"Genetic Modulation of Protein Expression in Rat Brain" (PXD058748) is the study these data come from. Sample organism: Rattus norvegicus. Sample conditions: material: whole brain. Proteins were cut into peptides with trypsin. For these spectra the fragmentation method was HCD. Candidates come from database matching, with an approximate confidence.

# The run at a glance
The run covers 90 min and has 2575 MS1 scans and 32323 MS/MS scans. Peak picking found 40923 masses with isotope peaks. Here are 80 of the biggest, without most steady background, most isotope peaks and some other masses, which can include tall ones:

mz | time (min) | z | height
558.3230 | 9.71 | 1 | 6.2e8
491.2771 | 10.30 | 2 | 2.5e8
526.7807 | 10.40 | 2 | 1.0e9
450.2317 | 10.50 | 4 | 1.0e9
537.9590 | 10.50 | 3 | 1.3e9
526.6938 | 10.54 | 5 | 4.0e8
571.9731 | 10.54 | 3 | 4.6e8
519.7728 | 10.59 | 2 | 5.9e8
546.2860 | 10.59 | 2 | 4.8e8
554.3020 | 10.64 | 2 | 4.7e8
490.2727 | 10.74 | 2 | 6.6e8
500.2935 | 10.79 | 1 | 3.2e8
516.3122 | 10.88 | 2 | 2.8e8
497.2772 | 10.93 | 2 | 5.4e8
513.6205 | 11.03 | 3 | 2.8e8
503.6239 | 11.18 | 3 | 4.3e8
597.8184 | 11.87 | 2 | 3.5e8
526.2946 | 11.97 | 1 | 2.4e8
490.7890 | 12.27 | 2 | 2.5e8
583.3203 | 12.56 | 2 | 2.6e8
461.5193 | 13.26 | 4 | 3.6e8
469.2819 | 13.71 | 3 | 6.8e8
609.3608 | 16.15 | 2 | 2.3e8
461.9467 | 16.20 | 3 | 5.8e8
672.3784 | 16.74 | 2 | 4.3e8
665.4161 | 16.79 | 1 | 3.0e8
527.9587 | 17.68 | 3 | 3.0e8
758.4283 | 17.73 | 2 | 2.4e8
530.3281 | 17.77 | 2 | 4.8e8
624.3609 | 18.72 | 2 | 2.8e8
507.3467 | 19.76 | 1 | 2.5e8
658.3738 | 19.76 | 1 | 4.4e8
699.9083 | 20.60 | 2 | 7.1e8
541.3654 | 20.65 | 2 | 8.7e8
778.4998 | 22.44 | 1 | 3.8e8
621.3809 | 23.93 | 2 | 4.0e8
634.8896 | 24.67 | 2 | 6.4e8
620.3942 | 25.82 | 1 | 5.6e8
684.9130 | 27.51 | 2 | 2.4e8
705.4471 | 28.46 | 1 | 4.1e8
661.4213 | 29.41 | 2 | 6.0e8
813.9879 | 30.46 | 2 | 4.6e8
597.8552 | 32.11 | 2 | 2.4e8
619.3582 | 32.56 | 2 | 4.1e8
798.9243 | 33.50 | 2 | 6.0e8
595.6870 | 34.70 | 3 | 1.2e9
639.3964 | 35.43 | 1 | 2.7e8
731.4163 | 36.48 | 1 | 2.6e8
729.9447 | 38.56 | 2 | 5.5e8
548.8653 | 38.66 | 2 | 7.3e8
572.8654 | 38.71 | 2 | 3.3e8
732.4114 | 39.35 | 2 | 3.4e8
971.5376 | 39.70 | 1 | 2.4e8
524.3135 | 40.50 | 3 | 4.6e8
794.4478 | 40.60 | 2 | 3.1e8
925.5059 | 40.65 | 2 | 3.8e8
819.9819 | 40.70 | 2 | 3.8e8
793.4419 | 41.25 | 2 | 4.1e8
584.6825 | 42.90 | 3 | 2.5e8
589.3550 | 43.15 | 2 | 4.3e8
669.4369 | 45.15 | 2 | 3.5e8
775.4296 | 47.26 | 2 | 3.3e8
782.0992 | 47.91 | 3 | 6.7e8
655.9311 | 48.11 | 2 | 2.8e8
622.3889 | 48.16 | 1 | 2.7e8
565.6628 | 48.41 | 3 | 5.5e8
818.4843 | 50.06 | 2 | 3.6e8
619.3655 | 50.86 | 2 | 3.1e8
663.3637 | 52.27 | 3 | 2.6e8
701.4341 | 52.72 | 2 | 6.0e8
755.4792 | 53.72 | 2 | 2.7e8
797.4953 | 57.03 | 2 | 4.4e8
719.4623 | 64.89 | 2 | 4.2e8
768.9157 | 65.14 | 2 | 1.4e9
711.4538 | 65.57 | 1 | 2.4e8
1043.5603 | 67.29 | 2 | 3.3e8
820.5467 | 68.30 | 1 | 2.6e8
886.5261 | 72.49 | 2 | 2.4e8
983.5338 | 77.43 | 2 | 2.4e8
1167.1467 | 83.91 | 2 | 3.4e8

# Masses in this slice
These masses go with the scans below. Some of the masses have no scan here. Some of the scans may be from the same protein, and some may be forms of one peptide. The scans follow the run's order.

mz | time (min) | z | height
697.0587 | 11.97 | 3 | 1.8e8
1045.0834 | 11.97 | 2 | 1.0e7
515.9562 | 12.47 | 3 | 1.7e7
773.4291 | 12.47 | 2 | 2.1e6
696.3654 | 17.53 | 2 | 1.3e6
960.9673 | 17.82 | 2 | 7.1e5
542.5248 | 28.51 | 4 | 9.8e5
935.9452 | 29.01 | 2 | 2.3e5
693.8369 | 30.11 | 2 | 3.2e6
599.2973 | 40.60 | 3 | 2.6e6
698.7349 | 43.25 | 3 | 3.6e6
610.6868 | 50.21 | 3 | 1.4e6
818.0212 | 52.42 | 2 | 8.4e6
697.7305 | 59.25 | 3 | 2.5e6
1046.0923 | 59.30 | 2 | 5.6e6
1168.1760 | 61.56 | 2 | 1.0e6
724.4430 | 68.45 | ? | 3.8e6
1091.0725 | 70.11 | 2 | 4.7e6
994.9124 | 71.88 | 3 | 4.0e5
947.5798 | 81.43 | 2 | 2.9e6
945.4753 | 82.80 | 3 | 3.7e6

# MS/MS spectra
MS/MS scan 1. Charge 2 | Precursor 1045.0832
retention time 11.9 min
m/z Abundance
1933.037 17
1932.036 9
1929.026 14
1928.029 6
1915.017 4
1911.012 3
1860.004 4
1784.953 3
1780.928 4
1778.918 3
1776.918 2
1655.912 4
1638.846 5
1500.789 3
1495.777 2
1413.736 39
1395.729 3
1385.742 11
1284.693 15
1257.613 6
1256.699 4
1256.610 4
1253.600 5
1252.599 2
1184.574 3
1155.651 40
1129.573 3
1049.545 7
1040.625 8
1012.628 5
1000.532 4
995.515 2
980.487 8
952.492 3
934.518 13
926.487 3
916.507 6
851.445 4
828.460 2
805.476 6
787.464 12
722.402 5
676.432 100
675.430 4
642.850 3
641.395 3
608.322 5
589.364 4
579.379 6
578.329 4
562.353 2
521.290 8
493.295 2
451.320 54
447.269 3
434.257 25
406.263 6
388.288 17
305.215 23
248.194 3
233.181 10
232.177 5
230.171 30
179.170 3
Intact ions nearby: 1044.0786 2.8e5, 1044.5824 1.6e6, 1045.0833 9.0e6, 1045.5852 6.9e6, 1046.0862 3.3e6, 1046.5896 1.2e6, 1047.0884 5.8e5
Assigned peaks: 451.32 y1 +K[TMTpro]; 579.38 y2 +Q; 676.43 y3 +P; 805.48 y4 +E; 934.52 y5 +E; 1049.55 y6 +D; 1655.91 y9 +SSK[TMTpro]; 828.46 y9(2+); 434.26 b1 +[TMTpro]-E; 521.29 b2 +S; 608.32 b3 +S; 1040.63 b4 +K[TMTpro]; 1155.65 b5 +D; 578.33 b5(2+); 1284.69 b6 +E; 642.85 b6(2+); 1413.74 b7 +E; 1638.85 b9 +PQ; 562.35 y2-NH3; 787.46 y4-H2O; 916.51 y5-H2O; 1395.73 b7-H2O; 406.26 a1; 493.30 a2; 1012.63 a4; 1256.70 a6; 1385.74 a7; 722.40 internal-SSK[TMTpro]D; 305.22 intact tag
Ranking:
1. [TMTpro]-ESSK[TMTpro]DEEPQK[TMTpro] (firm, 99%)

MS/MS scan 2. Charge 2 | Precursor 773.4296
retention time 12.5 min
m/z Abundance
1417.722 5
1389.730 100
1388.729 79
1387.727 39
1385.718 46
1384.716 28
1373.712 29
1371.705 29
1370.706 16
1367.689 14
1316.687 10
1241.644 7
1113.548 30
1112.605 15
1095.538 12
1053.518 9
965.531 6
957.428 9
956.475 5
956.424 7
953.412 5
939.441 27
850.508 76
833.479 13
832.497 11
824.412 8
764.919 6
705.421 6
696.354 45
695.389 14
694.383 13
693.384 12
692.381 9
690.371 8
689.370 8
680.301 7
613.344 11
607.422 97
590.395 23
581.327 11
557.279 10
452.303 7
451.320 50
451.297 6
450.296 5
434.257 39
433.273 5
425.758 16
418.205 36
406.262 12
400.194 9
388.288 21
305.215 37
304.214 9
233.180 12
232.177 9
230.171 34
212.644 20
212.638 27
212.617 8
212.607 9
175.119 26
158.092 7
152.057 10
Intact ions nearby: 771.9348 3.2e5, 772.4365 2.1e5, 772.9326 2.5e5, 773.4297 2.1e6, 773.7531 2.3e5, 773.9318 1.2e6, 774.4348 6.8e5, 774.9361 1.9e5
Assigned peaks: 451.32 y1 +K[TMTpro]; 607.42 y2 +R; 850.51 y4 +QD; 425.76 y4(2+); 965.53 y5 +D; 1112.61 y6 +F; 434.26 b1 +[TMTpro]-E; 581.33 b2 +F; 696.35 b3 +D; 824.41 b4 +Q; 939.44 b5 +D; 1095.54 b6 +R; 590.40 y2-NH3; 705.42 y3-NH3; 832.50 y4-H2O; 833.48 y4-NH3; 406.26 a1; 764.92 precursor-NH3(2+); 400.19 internal-QDR; 305.22 intact tag
Ranking:
1. [TMTpro]-EFDQDRK[TMTpro] (firm, 99%)

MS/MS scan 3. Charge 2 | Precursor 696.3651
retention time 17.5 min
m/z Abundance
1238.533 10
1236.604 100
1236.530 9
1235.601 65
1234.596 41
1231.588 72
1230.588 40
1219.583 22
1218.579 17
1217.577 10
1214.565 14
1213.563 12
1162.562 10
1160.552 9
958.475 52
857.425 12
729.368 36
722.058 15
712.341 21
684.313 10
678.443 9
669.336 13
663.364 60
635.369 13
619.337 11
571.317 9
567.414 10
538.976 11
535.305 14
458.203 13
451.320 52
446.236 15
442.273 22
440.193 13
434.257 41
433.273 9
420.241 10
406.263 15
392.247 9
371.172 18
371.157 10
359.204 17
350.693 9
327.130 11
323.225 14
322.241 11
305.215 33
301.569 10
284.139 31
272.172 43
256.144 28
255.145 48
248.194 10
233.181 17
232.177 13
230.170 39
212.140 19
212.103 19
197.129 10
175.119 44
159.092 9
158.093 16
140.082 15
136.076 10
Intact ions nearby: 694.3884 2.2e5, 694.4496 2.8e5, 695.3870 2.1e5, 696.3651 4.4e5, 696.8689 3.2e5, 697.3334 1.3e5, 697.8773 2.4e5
Assigned peaks: 175.12 y1 +R; 272.17 y2 +P; 359.20 y3 +S; 446.24 y4 +S; 729.37 y6 +PW; 857.43 y7 +Q; 958.48 y8 +T; 434.26 b1 +[TMTpro]-E; 535.31 b2 +T; 663.36 b3 +Q; 158.09 y1-NH3; 255.15 y2-NH3; 712.34 y6-NH3; 406.26 a1; 635.37 a3; 371.17 internal-PWS; 458.20 internal-PWSS; 159.09 Imm-W; 305.22 intact tag
Ranking:
1. [TMTpro]-ETQPWSSPR (firm, 99%)

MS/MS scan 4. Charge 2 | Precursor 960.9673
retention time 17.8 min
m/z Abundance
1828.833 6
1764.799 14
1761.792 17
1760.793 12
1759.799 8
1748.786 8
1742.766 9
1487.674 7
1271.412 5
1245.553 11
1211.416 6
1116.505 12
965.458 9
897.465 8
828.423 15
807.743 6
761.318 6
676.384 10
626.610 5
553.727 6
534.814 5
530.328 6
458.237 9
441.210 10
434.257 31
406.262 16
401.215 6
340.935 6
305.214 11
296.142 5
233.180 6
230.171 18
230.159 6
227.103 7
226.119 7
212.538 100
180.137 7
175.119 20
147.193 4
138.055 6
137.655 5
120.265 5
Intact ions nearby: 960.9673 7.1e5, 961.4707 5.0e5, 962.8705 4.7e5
Assigned peaks: 175.12 y1 +R; 401.22 y3 +PE; 458.24 y4 +G; 828.42 y8; 1116.51 y10 +C[Carbamidomethyl]Q; 1245.55 y11 +E; 1487.67 y13 +LE; 434.26 b1 +[TMTpro]-E; 676.38 b3 +LE; 965.46 b5 +EC[Carbamidomethyl]; 441.21 y4-NH3; 406.26 a1; 305.21 intact tag
Ranking:
1. [TMTpro]-ELEEC[Carbamidomethyl]QPATTGPER (firm, 99%)

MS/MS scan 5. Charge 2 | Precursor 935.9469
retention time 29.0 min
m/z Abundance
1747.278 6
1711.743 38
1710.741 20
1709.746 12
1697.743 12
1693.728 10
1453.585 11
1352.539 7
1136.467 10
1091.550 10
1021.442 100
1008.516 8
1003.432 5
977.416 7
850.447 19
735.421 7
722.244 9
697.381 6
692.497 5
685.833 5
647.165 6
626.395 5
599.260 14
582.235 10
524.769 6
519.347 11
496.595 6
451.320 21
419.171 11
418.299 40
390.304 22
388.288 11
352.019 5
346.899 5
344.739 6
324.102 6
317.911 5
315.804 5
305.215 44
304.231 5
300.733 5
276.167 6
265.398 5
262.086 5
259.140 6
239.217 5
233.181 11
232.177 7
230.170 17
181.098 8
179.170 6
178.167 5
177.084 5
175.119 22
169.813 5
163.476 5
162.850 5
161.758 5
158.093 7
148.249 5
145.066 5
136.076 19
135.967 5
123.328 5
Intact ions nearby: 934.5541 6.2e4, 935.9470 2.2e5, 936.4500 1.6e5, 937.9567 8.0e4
Assigned peaks: 175.12 y1 +R; 276.17 y2 +T; 599.26 y4 +YC[Carbamidomethyl]; 1021.44 y8; 1136.47 y9 +D; 1352.54 y11 +SE; 1453.59 y12 +T; 418.30 b1 +[TMTpro]-L; 519.35 b2 +T; 735.42 b4 +SE; 850.45 b5 +D; 1008.52 b7 +SA; 158.09 y1-NH3; 259.14 y2-NH3; 419.17 y3-NH3; 582.24 y4-NH3; 1003.43 y8-H2O; 1091.55 b8-H2O; 390.30 a1; 262.09 internal-C[Carbamidomethyl]T; 324.10 internal-YC[Carbamidomethyl]; 136.08 Imm-Y; 305.22 intact tag
Ranking:
1. [TMTpro]-LTSEDSATYYC[Carbamidomethyl]TR (firm, 99%)

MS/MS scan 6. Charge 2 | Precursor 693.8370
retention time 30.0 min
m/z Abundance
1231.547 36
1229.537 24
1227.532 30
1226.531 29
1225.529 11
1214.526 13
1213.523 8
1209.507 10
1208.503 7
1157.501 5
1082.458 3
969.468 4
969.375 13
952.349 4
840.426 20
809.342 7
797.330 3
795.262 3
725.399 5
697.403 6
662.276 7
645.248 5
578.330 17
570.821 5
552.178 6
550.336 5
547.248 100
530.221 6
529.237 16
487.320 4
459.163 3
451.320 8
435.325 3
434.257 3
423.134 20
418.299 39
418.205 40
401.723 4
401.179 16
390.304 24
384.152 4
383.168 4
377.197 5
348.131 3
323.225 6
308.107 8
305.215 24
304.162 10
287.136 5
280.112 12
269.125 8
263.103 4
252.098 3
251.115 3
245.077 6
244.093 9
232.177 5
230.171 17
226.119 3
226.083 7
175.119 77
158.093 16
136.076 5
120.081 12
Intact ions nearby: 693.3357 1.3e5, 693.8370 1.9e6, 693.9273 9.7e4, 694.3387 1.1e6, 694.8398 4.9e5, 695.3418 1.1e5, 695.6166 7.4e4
Assigned peaks: 175.12 y1 +R; 304.16 y2 +E; 418.21 y3 +N; 547.25 y4 +E; 662.28 y5 +D; 809.34 y6 +F; 969.38 y7 +C[Carbamidomethyl]; 418.30 b1 +[TMTpro]-I; 578.33 b2 +C[Carbamidomethyl]; 725.40 b3 +F; 840.43 b4 +D; 969.47 b5 +E; 158.09 y1-NH3; 287.14 y2-NH3; 401.18 y3-NH3; 529.24 y4-H2O; 530.22 y4-NH3; 645.25 y5-NH3; 952.35 y7-NH3; 390.30 a1; 550.34 a2; 697.40 a3; 226.08 internal-EN-H2O; 244.09 internal-EN; 245.08 internal-DE; 263.10 internal-FD; 280.11 internal-C[Carbamidomethyl]F-CO; 308.11 internal-C[Carbamidomethyl]F; 423.13 internal-C[Carbamidomethyl]FD; 552.18 internal-C[Carbamidomethyl]FDE; 120.08 Imm-F; 305.22 intact tag
Ranking:
1. [TMTpro]-IC[Carbamidomethyl]FDENER (firm, 99%)

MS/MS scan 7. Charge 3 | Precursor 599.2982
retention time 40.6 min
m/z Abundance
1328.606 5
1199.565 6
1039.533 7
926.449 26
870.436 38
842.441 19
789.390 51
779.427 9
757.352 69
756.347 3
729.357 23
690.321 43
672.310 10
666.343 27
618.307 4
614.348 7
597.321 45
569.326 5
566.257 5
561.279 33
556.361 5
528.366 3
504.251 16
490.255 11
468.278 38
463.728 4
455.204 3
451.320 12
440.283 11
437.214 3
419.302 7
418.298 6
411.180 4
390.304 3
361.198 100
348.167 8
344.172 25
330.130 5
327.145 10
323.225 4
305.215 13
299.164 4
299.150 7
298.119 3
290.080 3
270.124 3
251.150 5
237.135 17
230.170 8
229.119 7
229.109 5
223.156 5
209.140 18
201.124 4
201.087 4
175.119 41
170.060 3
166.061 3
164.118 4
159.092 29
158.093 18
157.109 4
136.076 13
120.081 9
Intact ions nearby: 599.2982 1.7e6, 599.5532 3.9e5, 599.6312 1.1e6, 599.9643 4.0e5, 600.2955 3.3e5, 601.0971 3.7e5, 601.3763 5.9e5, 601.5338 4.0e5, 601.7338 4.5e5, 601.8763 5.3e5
Assigned peaks: 175.12 y1 +R; 361.20 y2 +W; 561.28 y4 +AE; 690.32 y5 +E; 789.39 y6 +V; 926.45 y7 +H; 463.73 y7(2+); 1039.53 y8 +L; 1199.57 y9 +C[Carbamidomethyl]; 1328.61 y10 +E; 468.28 b1 +[TMTpro]-Y; 597.32 b2 +E; 757.35 b3 +C[Carbamidomethyl]; 870.44 b4 +L; 504.25 b5(2+) +H; 618.31 b7(2+) +VE; 157.11 y1-H2O; 158.09 y1-NH3; 344.17 y2-NH3; 672.31 y5-H2O; 440.28 a1; 569.33 a2; 729.36 a3; 842.44 a4; 201.09 internal-EA; 201.12 internal-VE-CO; 209.14 internal-HV-CO; 223.16 internal-LH-CO; 229.12 internal-VE; 237.14 internal-HV; 251.15 internal-LH; 290.08 internal-EC[Carbamidomethyl]; 330.13 internal-EAE; 411.18 internal-C[Carbamidomethyl]LH; 437.21 internal-HVEA; 136.08 Imm-Y; 159.09 Imm-W; 305.22 intact tag
Ranking:
1. [TMTpro]-YEC[Carbamidomethyl]LHVEAEWR (firm, 99%)

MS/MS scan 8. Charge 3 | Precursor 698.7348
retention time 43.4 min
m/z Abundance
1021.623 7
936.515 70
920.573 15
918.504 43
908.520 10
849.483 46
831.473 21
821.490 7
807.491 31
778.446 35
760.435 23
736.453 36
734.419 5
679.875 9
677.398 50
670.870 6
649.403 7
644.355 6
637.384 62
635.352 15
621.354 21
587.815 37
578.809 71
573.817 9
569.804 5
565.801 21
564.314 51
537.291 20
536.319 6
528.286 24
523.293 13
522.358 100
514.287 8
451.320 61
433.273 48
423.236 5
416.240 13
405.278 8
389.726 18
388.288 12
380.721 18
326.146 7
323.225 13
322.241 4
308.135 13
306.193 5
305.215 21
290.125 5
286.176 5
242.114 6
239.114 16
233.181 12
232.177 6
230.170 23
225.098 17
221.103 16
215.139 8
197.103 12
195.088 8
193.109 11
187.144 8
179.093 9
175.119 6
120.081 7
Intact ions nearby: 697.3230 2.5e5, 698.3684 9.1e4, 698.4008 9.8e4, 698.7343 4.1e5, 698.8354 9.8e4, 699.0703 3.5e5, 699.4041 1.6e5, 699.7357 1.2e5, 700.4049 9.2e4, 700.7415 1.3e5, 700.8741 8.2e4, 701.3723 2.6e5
Assigned peaks: 451.32 y1 +K[TMTpro]; 522.36 y2 +A; 637.38 y3 +D; 736.45 y4 +V; 807.49 y5 +A; 920.57 y6 +L; 1021.62 y7 +T; 831.47 y13(2+); 433.27 b1 +[TMTpro]-Q; 564.31 b2 +M; 677.40 b3 +L; 778.45 b4 +T; 849.48 b5 +A; 936.52 b6 +S; 537.29 b7(2+) +H; 587.82 b8(2+) +T; 644.36 b9(2+) +L; 679.88 b10(2+) +A; 760.44 b4-H2O; 918.50 b6-H2O; 528.29 b7-H2O(2+); 578.81 b8-H2O(2+); 635.35 b9-H2O(2+); 670.87 b10-H2O(2+); 405.28 a1; 536.32 a2; 649.40 a3; 821.49 a5; 908.52 a6; 187.14 internal-LT-CO; 197.10 internal-SH-CO; 215.14 internal-LT; 221.10 internal-HT-H2O; 225.10 internal-SH; 239.11 internal-HT; 286.18 internal-LTA; 308.14 internal-SHT-H2O; 326.15 internal-SHT; 423.24 internal-HTLA; 305.22 intact tag
Ranking:
1. [TMTpro]-QMLTASHTLAVDAK[TMTpro] (firm, 99%)

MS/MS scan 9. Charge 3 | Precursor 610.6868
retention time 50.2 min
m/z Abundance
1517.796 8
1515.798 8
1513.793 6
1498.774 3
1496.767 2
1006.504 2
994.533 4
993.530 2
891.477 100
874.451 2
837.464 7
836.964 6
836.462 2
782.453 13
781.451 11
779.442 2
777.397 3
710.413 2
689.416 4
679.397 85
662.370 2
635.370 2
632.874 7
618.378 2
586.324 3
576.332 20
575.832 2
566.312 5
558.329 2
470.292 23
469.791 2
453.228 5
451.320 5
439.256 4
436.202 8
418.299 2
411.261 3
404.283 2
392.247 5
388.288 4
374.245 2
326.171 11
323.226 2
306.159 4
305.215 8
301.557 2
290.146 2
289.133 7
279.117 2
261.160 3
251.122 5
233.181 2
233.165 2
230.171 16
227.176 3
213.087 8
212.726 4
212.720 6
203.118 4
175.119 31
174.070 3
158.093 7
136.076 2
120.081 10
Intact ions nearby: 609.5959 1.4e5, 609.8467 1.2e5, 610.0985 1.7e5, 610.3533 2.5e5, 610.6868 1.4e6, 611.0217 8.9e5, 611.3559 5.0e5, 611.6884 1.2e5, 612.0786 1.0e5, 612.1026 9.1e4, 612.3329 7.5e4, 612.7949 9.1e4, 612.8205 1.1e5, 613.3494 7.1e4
Assigned peaks: 175.12 y1 +R; 306.16 y2 +M; 453.23 y3 +F; 566.31 y4 +L; 679.40 y5 +I; 891.48 y7 +PD; 1006.50 y8 +D; 392.25 b1 +[TMTpro]-S; 470.29 b3(2+) +K[TMTpro]D; 576.33 b5(2+) +PD; 632.87 b6(2+) +I; 689.42 b7(2+) +L; 158.09 y1-NH3; 289.13 y2-NH3; 436.20 y3-NH3; 662.37 y5-NH3; 777.40 y6-NH3; 874.45 y7-NH3; 213.09 internal-DP; 227.18 internal-IL; 233.17 internal-LF-CO; 251.12 internal-FM-CO; 261.16 internal-LF; 279.12 internal-FM; 326.17 internal-PDI; 374.25 internal-ILF; 439.26 internal-PDIL; 586.32 internal-PDILF; 120.08 Imm-F; 305.22 intact tag
Ranking:
1. [TMTpro]-SK[TMTpro]DPDILFMR (firm, 99%)

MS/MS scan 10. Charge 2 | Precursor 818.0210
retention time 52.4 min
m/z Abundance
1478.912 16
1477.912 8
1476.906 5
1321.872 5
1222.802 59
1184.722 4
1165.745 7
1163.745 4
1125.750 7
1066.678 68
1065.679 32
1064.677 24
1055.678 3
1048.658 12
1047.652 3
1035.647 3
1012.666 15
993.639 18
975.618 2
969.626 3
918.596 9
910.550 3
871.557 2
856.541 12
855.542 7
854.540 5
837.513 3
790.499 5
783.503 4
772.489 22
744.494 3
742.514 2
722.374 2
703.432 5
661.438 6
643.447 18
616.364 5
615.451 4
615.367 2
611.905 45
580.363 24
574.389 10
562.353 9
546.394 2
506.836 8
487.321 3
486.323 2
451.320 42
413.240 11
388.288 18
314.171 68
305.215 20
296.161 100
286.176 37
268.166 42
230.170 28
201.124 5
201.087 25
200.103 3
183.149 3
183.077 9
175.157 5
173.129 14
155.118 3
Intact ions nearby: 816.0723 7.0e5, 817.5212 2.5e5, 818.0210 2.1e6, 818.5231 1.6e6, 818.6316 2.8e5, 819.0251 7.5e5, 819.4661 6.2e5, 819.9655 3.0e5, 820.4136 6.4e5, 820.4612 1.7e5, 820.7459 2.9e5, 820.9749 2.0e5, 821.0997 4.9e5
Assigned peaks: 451.32 y1 +K[TMTpro]; 580.36 y2 +E; 1012.67 y3 +K[TMTpro]; 1125.75 y4 +L; 1222.80 y5 +P; 611.91 y5(2+); 1321.87 y6 +V; 661.44 y6(2+); 201.09 b2 +[Acetyl]-AS; 314.17 b3 +I; 413.24 b4 +V; 1055.68 b7 +PLK[TMTpro]; 1184.72 b8 +E; 562.35 y2-H2O; 183.08 b2-H2O; 296.16 b3-H2O; 286.18 a3; 173.13 internal-SI-CO; 201.12 internal-SI; 546.39 internal-LK[TMTpro]; 643.45 internal-PLK[TMTpro]; 742.51 internal-VPLK[TMTpro]; 772.49 internal-PLK[TMTpro]E; 305.22 intact tag
Ranking:
1. [Acetyl]-ASIVPLK[TMTpro]EK[TMTpro] (firm, 99%)

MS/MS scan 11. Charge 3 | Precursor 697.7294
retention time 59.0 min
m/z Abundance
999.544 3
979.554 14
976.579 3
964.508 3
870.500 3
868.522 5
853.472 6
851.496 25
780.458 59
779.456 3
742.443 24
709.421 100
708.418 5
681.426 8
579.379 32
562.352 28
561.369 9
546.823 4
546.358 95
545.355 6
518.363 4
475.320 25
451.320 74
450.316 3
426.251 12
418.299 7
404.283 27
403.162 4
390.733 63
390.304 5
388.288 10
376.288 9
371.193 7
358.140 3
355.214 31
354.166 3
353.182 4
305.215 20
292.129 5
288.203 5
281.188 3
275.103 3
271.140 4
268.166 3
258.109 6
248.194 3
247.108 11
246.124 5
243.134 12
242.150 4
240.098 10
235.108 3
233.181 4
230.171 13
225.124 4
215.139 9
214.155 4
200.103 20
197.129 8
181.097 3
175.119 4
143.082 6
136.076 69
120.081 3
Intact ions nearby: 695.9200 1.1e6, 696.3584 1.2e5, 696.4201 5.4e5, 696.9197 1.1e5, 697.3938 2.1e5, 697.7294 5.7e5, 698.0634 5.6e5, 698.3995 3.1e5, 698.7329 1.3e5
Assigned peaks: 451.32 y1 +K[TMTpro]; 579.38 y2 +Q; 742.44 y3 +Y; 870.50 y4 +Q; 999.54 y5 +E; 404.28 b1 +[TMTpro]-V; 475.32 b2 +A; 546.36 b3 +A; 709.42 b4 +Y; 780.46 b5 +A; 851.50 b6 +A; 979.55 b7 +Q; 561.37 y2-H2O; 562.35 y2-NH3; 853.47 y4-NH3; 376.29 a1; 518.36 a3; 681.43 a4; 143.08 internal-AA; 200.10 internal-AQ; 214.16 internal-QL-CO; 215.14 internal-LE-CO; 225.12 internal-LE-H2O; 235.11 internal-AY; 240.10 internal-EQ-H2O; 242.15 internal-QL; 243.13 internal-LE; 258.11 internal-EQ; 271.14 internal-AAQ; 292.13 internal-QY; 353.18 internal-QLE-H2O; 371.19 internal-QLE; 136.08 Imm-Y; 305.22 intact tag
Ranking:
1. [TMTpro]-VAAYAAQLEQYQK[TMTpro] (firm, 99%)

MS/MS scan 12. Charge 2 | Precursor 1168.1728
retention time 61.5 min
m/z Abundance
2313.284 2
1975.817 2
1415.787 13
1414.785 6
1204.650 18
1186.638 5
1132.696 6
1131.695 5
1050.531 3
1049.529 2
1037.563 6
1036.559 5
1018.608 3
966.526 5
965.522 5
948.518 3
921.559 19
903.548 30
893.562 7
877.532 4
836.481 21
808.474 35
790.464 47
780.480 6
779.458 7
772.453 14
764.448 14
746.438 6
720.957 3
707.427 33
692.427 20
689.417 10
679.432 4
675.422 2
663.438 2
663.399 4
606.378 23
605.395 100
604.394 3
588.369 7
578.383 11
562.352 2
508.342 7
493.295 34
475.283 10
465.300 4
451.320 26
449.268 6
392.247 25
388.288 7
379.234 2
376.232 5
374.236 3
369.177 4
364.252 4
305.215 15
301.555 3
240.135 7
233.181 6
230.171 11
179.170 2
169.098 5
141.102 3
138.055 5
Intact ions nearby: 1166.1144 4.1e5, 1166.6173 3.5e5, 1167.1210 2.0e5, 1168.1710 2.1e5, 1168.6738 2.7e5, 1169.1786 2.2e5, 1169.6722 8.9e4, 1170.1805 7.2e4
Assigned peaks: 451.32 y1 +K[TMTpro]; 508.34 y2 +G; 605.40 y3 +P; 692.43 y4 +S; 779.46 y5 +S; 836.48 y6 +G; 965.52 y7 +E; 1036.56 y8 +A; 1204.65 y10 +PA; 1414.79 y12 +PL; 392.25 b1 +[TMTpro]-S; 493.30 b2 +T; 606.38 b3 +L; 707.43 b4 +T; 808.47 b5 +T; 921.56 b6 +L; 1018.61 b7 +P; 1131.70 b8 +L; 1186.64 y10-H2O; 475.28 b2-H2O; 588.37 b3-H2O; 689.42 b4-H2O; 790.46 b5-H2O; 903.55 b6-H2O; 364.25 a1; 465.30 a2; 578.38 a3; 679.43 a4; 780.48 a5; 893.56 a6; 141.10 internal-PA-CO; 169.10 internal-PA; 240.14 internal-PAA; 369.18 internal-PAAE; 379.23 internal-PLPA; 305.22 intact tag; 966.53 y7 M+1; 1037.56 y8 M+1; 1132.70 b8 M+1
Ranking:
1. [TMTpro]-STLTTLPLPAAEGSSPGK[TMTpro] (firm, 99%)

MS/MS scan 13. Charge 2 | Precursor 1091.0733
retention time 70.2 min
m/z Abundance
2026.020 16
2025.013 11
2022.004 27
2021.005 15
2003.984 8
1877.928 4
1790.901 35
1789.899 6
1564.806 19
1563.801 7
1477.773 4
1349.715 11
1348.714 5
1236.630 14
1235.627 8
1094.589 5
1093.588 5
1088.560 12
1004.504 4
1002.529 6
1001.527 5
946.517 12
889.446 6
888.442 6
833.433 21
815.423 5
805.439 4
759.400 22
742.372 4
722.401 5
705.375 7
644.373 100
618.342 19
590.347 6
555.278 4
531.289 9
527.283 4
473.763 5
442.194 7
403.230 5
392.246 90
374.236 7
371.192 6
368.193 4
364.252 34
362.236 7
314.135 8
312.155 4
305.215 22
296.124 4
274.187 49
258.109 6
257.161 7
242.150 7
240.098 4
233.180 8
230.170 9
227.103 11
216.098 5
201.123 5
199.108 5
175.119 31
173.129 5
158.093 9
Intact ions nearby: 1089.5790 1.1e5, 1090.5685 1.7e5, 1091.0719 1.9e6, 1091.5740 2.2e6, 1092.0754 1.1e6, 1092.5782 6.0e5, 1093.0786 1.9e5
Assigned peaks: 175.12 y1 +R; 274.19 y2 +V; 403.23 y3 +E; 531.29 y4 +Q; 644.37 y5 +I; 759.40 y6 +D; 888.44 y7 +E; 1001.53 y8 +I; 1088.56 y9 +S; 1235.63 y10 +F; 1348.71 y11 +L; 1563.80 y13 +SQ; 1789.90 y15 +PE; 392.25 b1 +[TMTpro]-S; 618.34 b3 +PE; 705.38 b4 +S; 833.43 b5 +Q; 946.52 b6 +L; 1093.59 b7 +F; 158.09 y1-NH3; 257.16 y2-NH3; 742.37 y6-NH3; 815.42 b5-H2O; 364.25 a1; 590.35 a3; 805.44 a5; 173.13 internal-SI-CO; 199.11 internal-PE-CO; 201.12 internal-SI; 216.10 internal-SQ; 227.10 internal-PE; 240.10 internal-QE-H2O; 242.15 internal-QL; 258.11 internal-QE; 296.12 internal-PES-H2O; 314.14 internal-PES; 371.19 internal-IQE; 442.19 internal-PESQ; 555.28 internal-PESQL; 305.22 intact tag; 889.45 y7 M+1; 1002.53 y8 M+1; 1094.59 b7 M+1
Ranking:
1. [TMTpro]-SPESQLFSIEDIQEVR (firm, 99%)

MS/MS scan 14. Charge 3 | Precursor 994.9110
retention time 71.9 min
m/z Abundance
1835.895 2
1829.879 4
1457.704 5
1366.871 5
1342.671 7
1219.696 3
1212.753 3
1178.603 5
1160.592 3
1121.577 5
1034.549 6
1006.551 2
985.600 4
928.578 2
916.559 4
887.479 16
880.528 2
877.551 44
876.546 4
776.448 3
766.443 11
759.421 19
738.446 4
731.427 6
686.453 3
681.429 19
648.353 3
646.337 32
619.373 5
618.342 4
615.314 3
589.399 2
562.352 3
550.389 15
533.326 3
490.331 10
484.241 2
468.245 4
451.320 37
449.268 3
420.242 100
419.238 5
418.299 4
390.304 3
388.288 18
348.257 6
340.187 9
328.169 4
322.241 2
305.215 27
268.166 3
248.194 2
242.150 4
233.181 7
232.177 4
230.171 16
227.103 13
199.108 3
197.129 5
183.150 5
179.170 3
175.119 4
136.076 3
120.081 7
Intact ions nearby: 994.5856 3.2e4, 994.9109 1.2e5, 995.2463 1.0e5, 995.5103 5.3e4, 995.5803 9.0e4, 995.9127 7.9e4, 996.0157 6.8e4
Assigned peaks: 451.32 y1 +K[TMTpro]; 550.39 y2 +V; 681.43 y3 +M; 877.55 y5 +PV; 1366.87 y7 +GK[TMTpro]; 420.24 b1 +[TMTpro]-D; 646.34 b3 +PE; 759.42 b4 +I; 887.48 b5 +Q; 1034.55 b6 +F; 1121.58 b7 +S; 1178.60 b8 +G; 1160.59 b8-H2O; 618.34 a3; 731.43 a4; 1006.55 a6; 197.13 internal-PV; 199.11 internal-PE-CO; 227.10 internal-PE; 242.15 internal-IQ; 268.17 internal-GPL; 328.17 internal-PVM; 340.19 internal-PEI; 468.25 internal-PEIQ; 490.33 internal-GK[TMTpro]; 589.40 internal-VGK[TMTpro]; 615.31 internal-PEIQF; 686.45 internal-VGK[TMTpro]P; 928.58 internal-PLEVGK[TMTpro]; 120.08 Imm-F; 305.22 intact tag
Ranking:
1. [TMTpro]-DPEIQFSGPLEVGK[TMTpro]PVMVK[TMTpro] (firm, 99%)

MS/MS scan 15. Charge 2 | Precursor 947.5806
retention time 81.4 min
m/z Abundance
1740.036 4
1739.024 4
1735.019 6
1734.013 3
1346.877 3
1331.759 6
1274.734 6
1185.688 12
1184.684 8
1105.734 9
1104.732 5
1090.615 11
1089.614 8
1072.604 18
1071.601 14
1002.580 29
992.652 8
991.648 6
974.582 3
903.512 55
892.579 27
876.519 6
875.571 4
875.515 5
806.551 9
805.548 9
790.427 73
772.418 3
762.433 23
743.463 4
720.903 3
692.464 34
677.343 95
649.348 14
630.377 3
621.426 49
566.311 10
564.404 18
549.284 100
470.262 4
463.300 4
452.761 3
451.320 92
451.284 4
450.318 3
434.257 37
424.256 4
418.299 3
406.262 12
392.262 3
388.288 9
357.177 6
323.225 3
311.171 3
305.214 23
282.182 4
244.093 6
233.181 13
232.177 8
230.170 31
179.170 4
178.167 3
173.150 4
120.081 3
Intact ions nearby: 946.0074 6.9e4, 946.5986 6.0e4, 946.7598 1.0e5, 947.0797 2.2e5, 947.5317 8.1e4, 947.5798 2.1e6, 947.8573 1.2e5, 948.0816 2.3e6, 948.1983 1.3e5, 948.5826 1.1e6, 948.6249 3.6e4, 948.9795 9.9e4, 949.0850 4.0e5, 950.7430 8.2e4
Assigned peaks: 451.32 y1 +K[TMTpro]; 564.40 y2 +L; 621.43 y3 +G; 692.46 y4 +A; 805.55 y5 +L; 892.58 y6 +S; 991.65 y7 +V; 1104.73 y8 +L; 434.26 b1 +[TMTpro]-E; 549.28 b2 +D; 677.34 b3 +Q; 790.43 b4 +I; 903.51 b5 +L; 1002.58 b6 +V; 1089.61 b7 +S; 772.42 b4-H2O; 1071.60 b7-H2O; 1184.68 b8-H2O; 406.26 a1; 649.35 a3; 762.43 a4; 875.52 a5; 974.58 a6; 244.09 internal-DQ; 357.18 internal-DQI; 470.26 internal-DQIL; 305.21 intact tag; 806.55 y5 M+1; 876.52 a5 M+1; 1072.60 b7-H2O M+1
Ranking:
1. [TMTpro]-EDQILVSLAGLK[TMTpro] (firm, 99%)

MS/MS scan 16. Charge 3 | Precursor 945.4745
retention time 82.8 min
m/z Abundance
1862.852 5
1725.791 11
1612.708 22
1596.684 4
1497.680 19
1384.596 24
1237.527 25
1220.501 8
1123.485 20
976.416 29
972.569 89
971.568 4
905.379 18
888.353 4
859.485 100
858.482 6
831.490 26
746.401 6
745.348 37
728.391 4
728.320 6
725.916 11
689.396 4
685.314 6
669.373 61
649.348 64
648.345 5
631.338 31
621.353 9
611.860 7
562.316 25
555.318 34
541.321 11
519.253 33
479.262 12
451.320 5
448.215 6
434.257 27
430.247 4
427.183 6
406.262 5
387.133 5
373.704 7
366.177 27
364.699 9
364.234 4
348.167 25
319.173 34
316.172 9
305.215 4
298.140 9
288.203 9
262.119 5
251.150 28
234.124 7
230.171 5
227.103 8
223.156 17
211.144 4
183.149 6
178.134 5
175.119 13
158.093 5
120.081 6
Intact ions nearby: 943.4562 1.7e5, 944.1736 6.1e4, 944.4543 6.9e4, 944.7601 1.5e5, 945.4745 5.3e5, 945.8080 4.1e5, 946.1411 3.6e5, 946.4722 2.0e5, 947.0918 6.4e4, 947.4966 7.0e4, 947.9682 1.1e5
Assigned peaks: 175.12 y1 +R; 319.17 y3 +GS; 448.22 y4 +E; 519.25 y5 +A; 745.35 y7 +PE; 905.38 y8 +C[Carbamidomethyl]; 976.42 y9 +A; 1123.49 y10 +F; 1237.53 y11 +N; 1384.60 y12 +F; 1497.68 y13 +L; 1612.71 y14 +D; 1725.79 y15 +L; 1862.85 y16 +H; 434.26 b1 +[TMTpro]-E; 562.32 b2 +Q; 649.35 b3 +S; 746.40 b4 +P; 859.49 b5 +L; 972.57 b6 +L; 555.32 b7(2+) +H; 611.86 b8(2+) +L; 669.37 b9(2+) +D; 725.92 b10(2+) +L; 158.09 y1-NH3; 728.32 y7-NH3; 888.35 y8-NH3; 1220.50 y11-NH3; 631.34 b3-H2O; 728.39 b4-H2O; 406.26 a1; 621.35 a3; 831.49 a5; 183.15 internal-PL-CO; 211.14 internal-PL; 223.16 internal-LH-CO; 227.10 internal-PE; 234.12 internal-FN-CO; 251.15 internal-LH; 262.12 internal-FN; 298.14 internal-PEA; 364.23 internal-LLH; 366.18 internal-HLD; 387.13 internal-C[Carbamidomethyl]PE; 427.18 internal-PEAE; 479.26 internal-LHLD; 689.40 internal-PLLHLD; 120.08 Imm-F; 305.22 intact tag
Ranking:
1. [TMTpro]-EQSPLLHLDLFNFAC[Carbamidomethyl]PEAEGSR (firm, 99%)

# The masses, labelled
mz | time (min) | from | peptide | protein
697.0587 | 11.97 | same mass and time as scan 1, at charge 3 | [TMTpro]-ESSK[TMTpro]DEEPQK[TMTpro] | Map2
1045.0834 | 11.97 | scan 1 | [TMTpro]-ESSK[TMTpro]DEEPQK[TMTpro] | Map2
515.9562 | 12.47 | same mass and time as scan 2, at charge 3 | [TMTpro]-EFDQDRK[TMTpro] | Map2
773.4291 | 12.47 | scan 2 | [TMTpro]-EFDQDRK[TMTpro] | Map2
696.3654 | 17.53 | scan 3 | [TMTpro]-ETQPWSSPR | Nf1
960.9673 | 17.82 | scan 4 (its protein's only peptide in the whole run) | [TMTpro]-ELEEC[Carbamidomethyl]QPATTGPER | Igdcc4 (rests on one peptide)
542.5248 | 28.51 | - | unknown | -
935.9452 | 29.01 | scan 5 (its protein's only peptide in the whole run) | [TMTpro]-LTSEDSATYYC[Carbamidomethyl]TR | Ig-like domain-containing protein (A0ABK0LGP7) (rests on one peptide)
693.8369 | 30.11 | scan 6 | [TMTpro]-IC[Carbamidomethyl]FDENER | Gucy1a2
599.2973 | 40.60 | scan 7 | [TMTpro]-YEC[Carbamidomethyl]LHVEAEWR | Ptk2b
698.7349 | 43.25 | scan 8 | [TMTpro]-QMLTASHTLAVDAK[TMTpro] | Ptk2b
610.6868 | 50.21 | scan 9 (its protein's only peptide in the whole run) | [TMTpro]-SK[TMTpro]DPDILFMR | Rasa1 (rests on one peptide)
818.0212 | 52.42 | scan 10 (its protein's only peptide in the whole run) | [Acetyl]-ASIVPLK[TMTpro]EK[TMTpro] | Atp5mf (rests on one peptide)
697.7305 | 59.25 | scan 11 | [TMTpro]-VAAYAAQLEQYQK[TMTpro] | Napb
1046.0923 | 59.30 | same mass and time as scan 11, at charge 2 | [TMTpro]-VAAYAAQLEQYQK[TMTpro] | Napb
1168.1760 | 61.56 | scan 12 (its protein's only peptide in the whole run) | [TMTpro]-STLTTLPLPAAEGSSPGK[TMTpro] | Macir (rests on one peptide)
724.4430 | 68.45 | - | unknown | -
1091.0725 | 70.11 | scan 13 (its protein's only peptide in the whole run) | [TMTpro]-SPESQLFSIEDIQEVR | Plcd1 (rests on one peptide)
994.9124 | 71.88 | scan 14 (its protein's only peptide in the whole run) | [TMTpro]-DPEIQFSGPLEVGK[TMTpro]PVMVK[TMTpro] | Vcam1 (rests on one peptide)
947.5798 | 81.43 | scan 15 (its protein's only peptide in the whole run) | [TMTpro]-EDQILVSLAGLK[TMTpro] | Tbc1d5 (rests on one peptide)
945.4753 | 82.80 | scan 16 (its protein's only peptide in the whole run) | [TMTpro]-EQSPLLHLDLFNFAC[Carbamidomethyl]PEAEGSR | Ccdc177 (rests on one peptide)

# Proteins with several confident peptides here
- Scans 1 and 2: 2 peptides of Microtubule-associated protein 2 (Map2, P15146). These scans cover residues 365-374 and 952-958 of its 1861 residues.
- Scans 7 and 8: 2 peptides of Protein-tyrosine kinase 2-beta (Ptk2b, P70600). These scans cover residues 118-128 and 975-988 of its 1009 residues.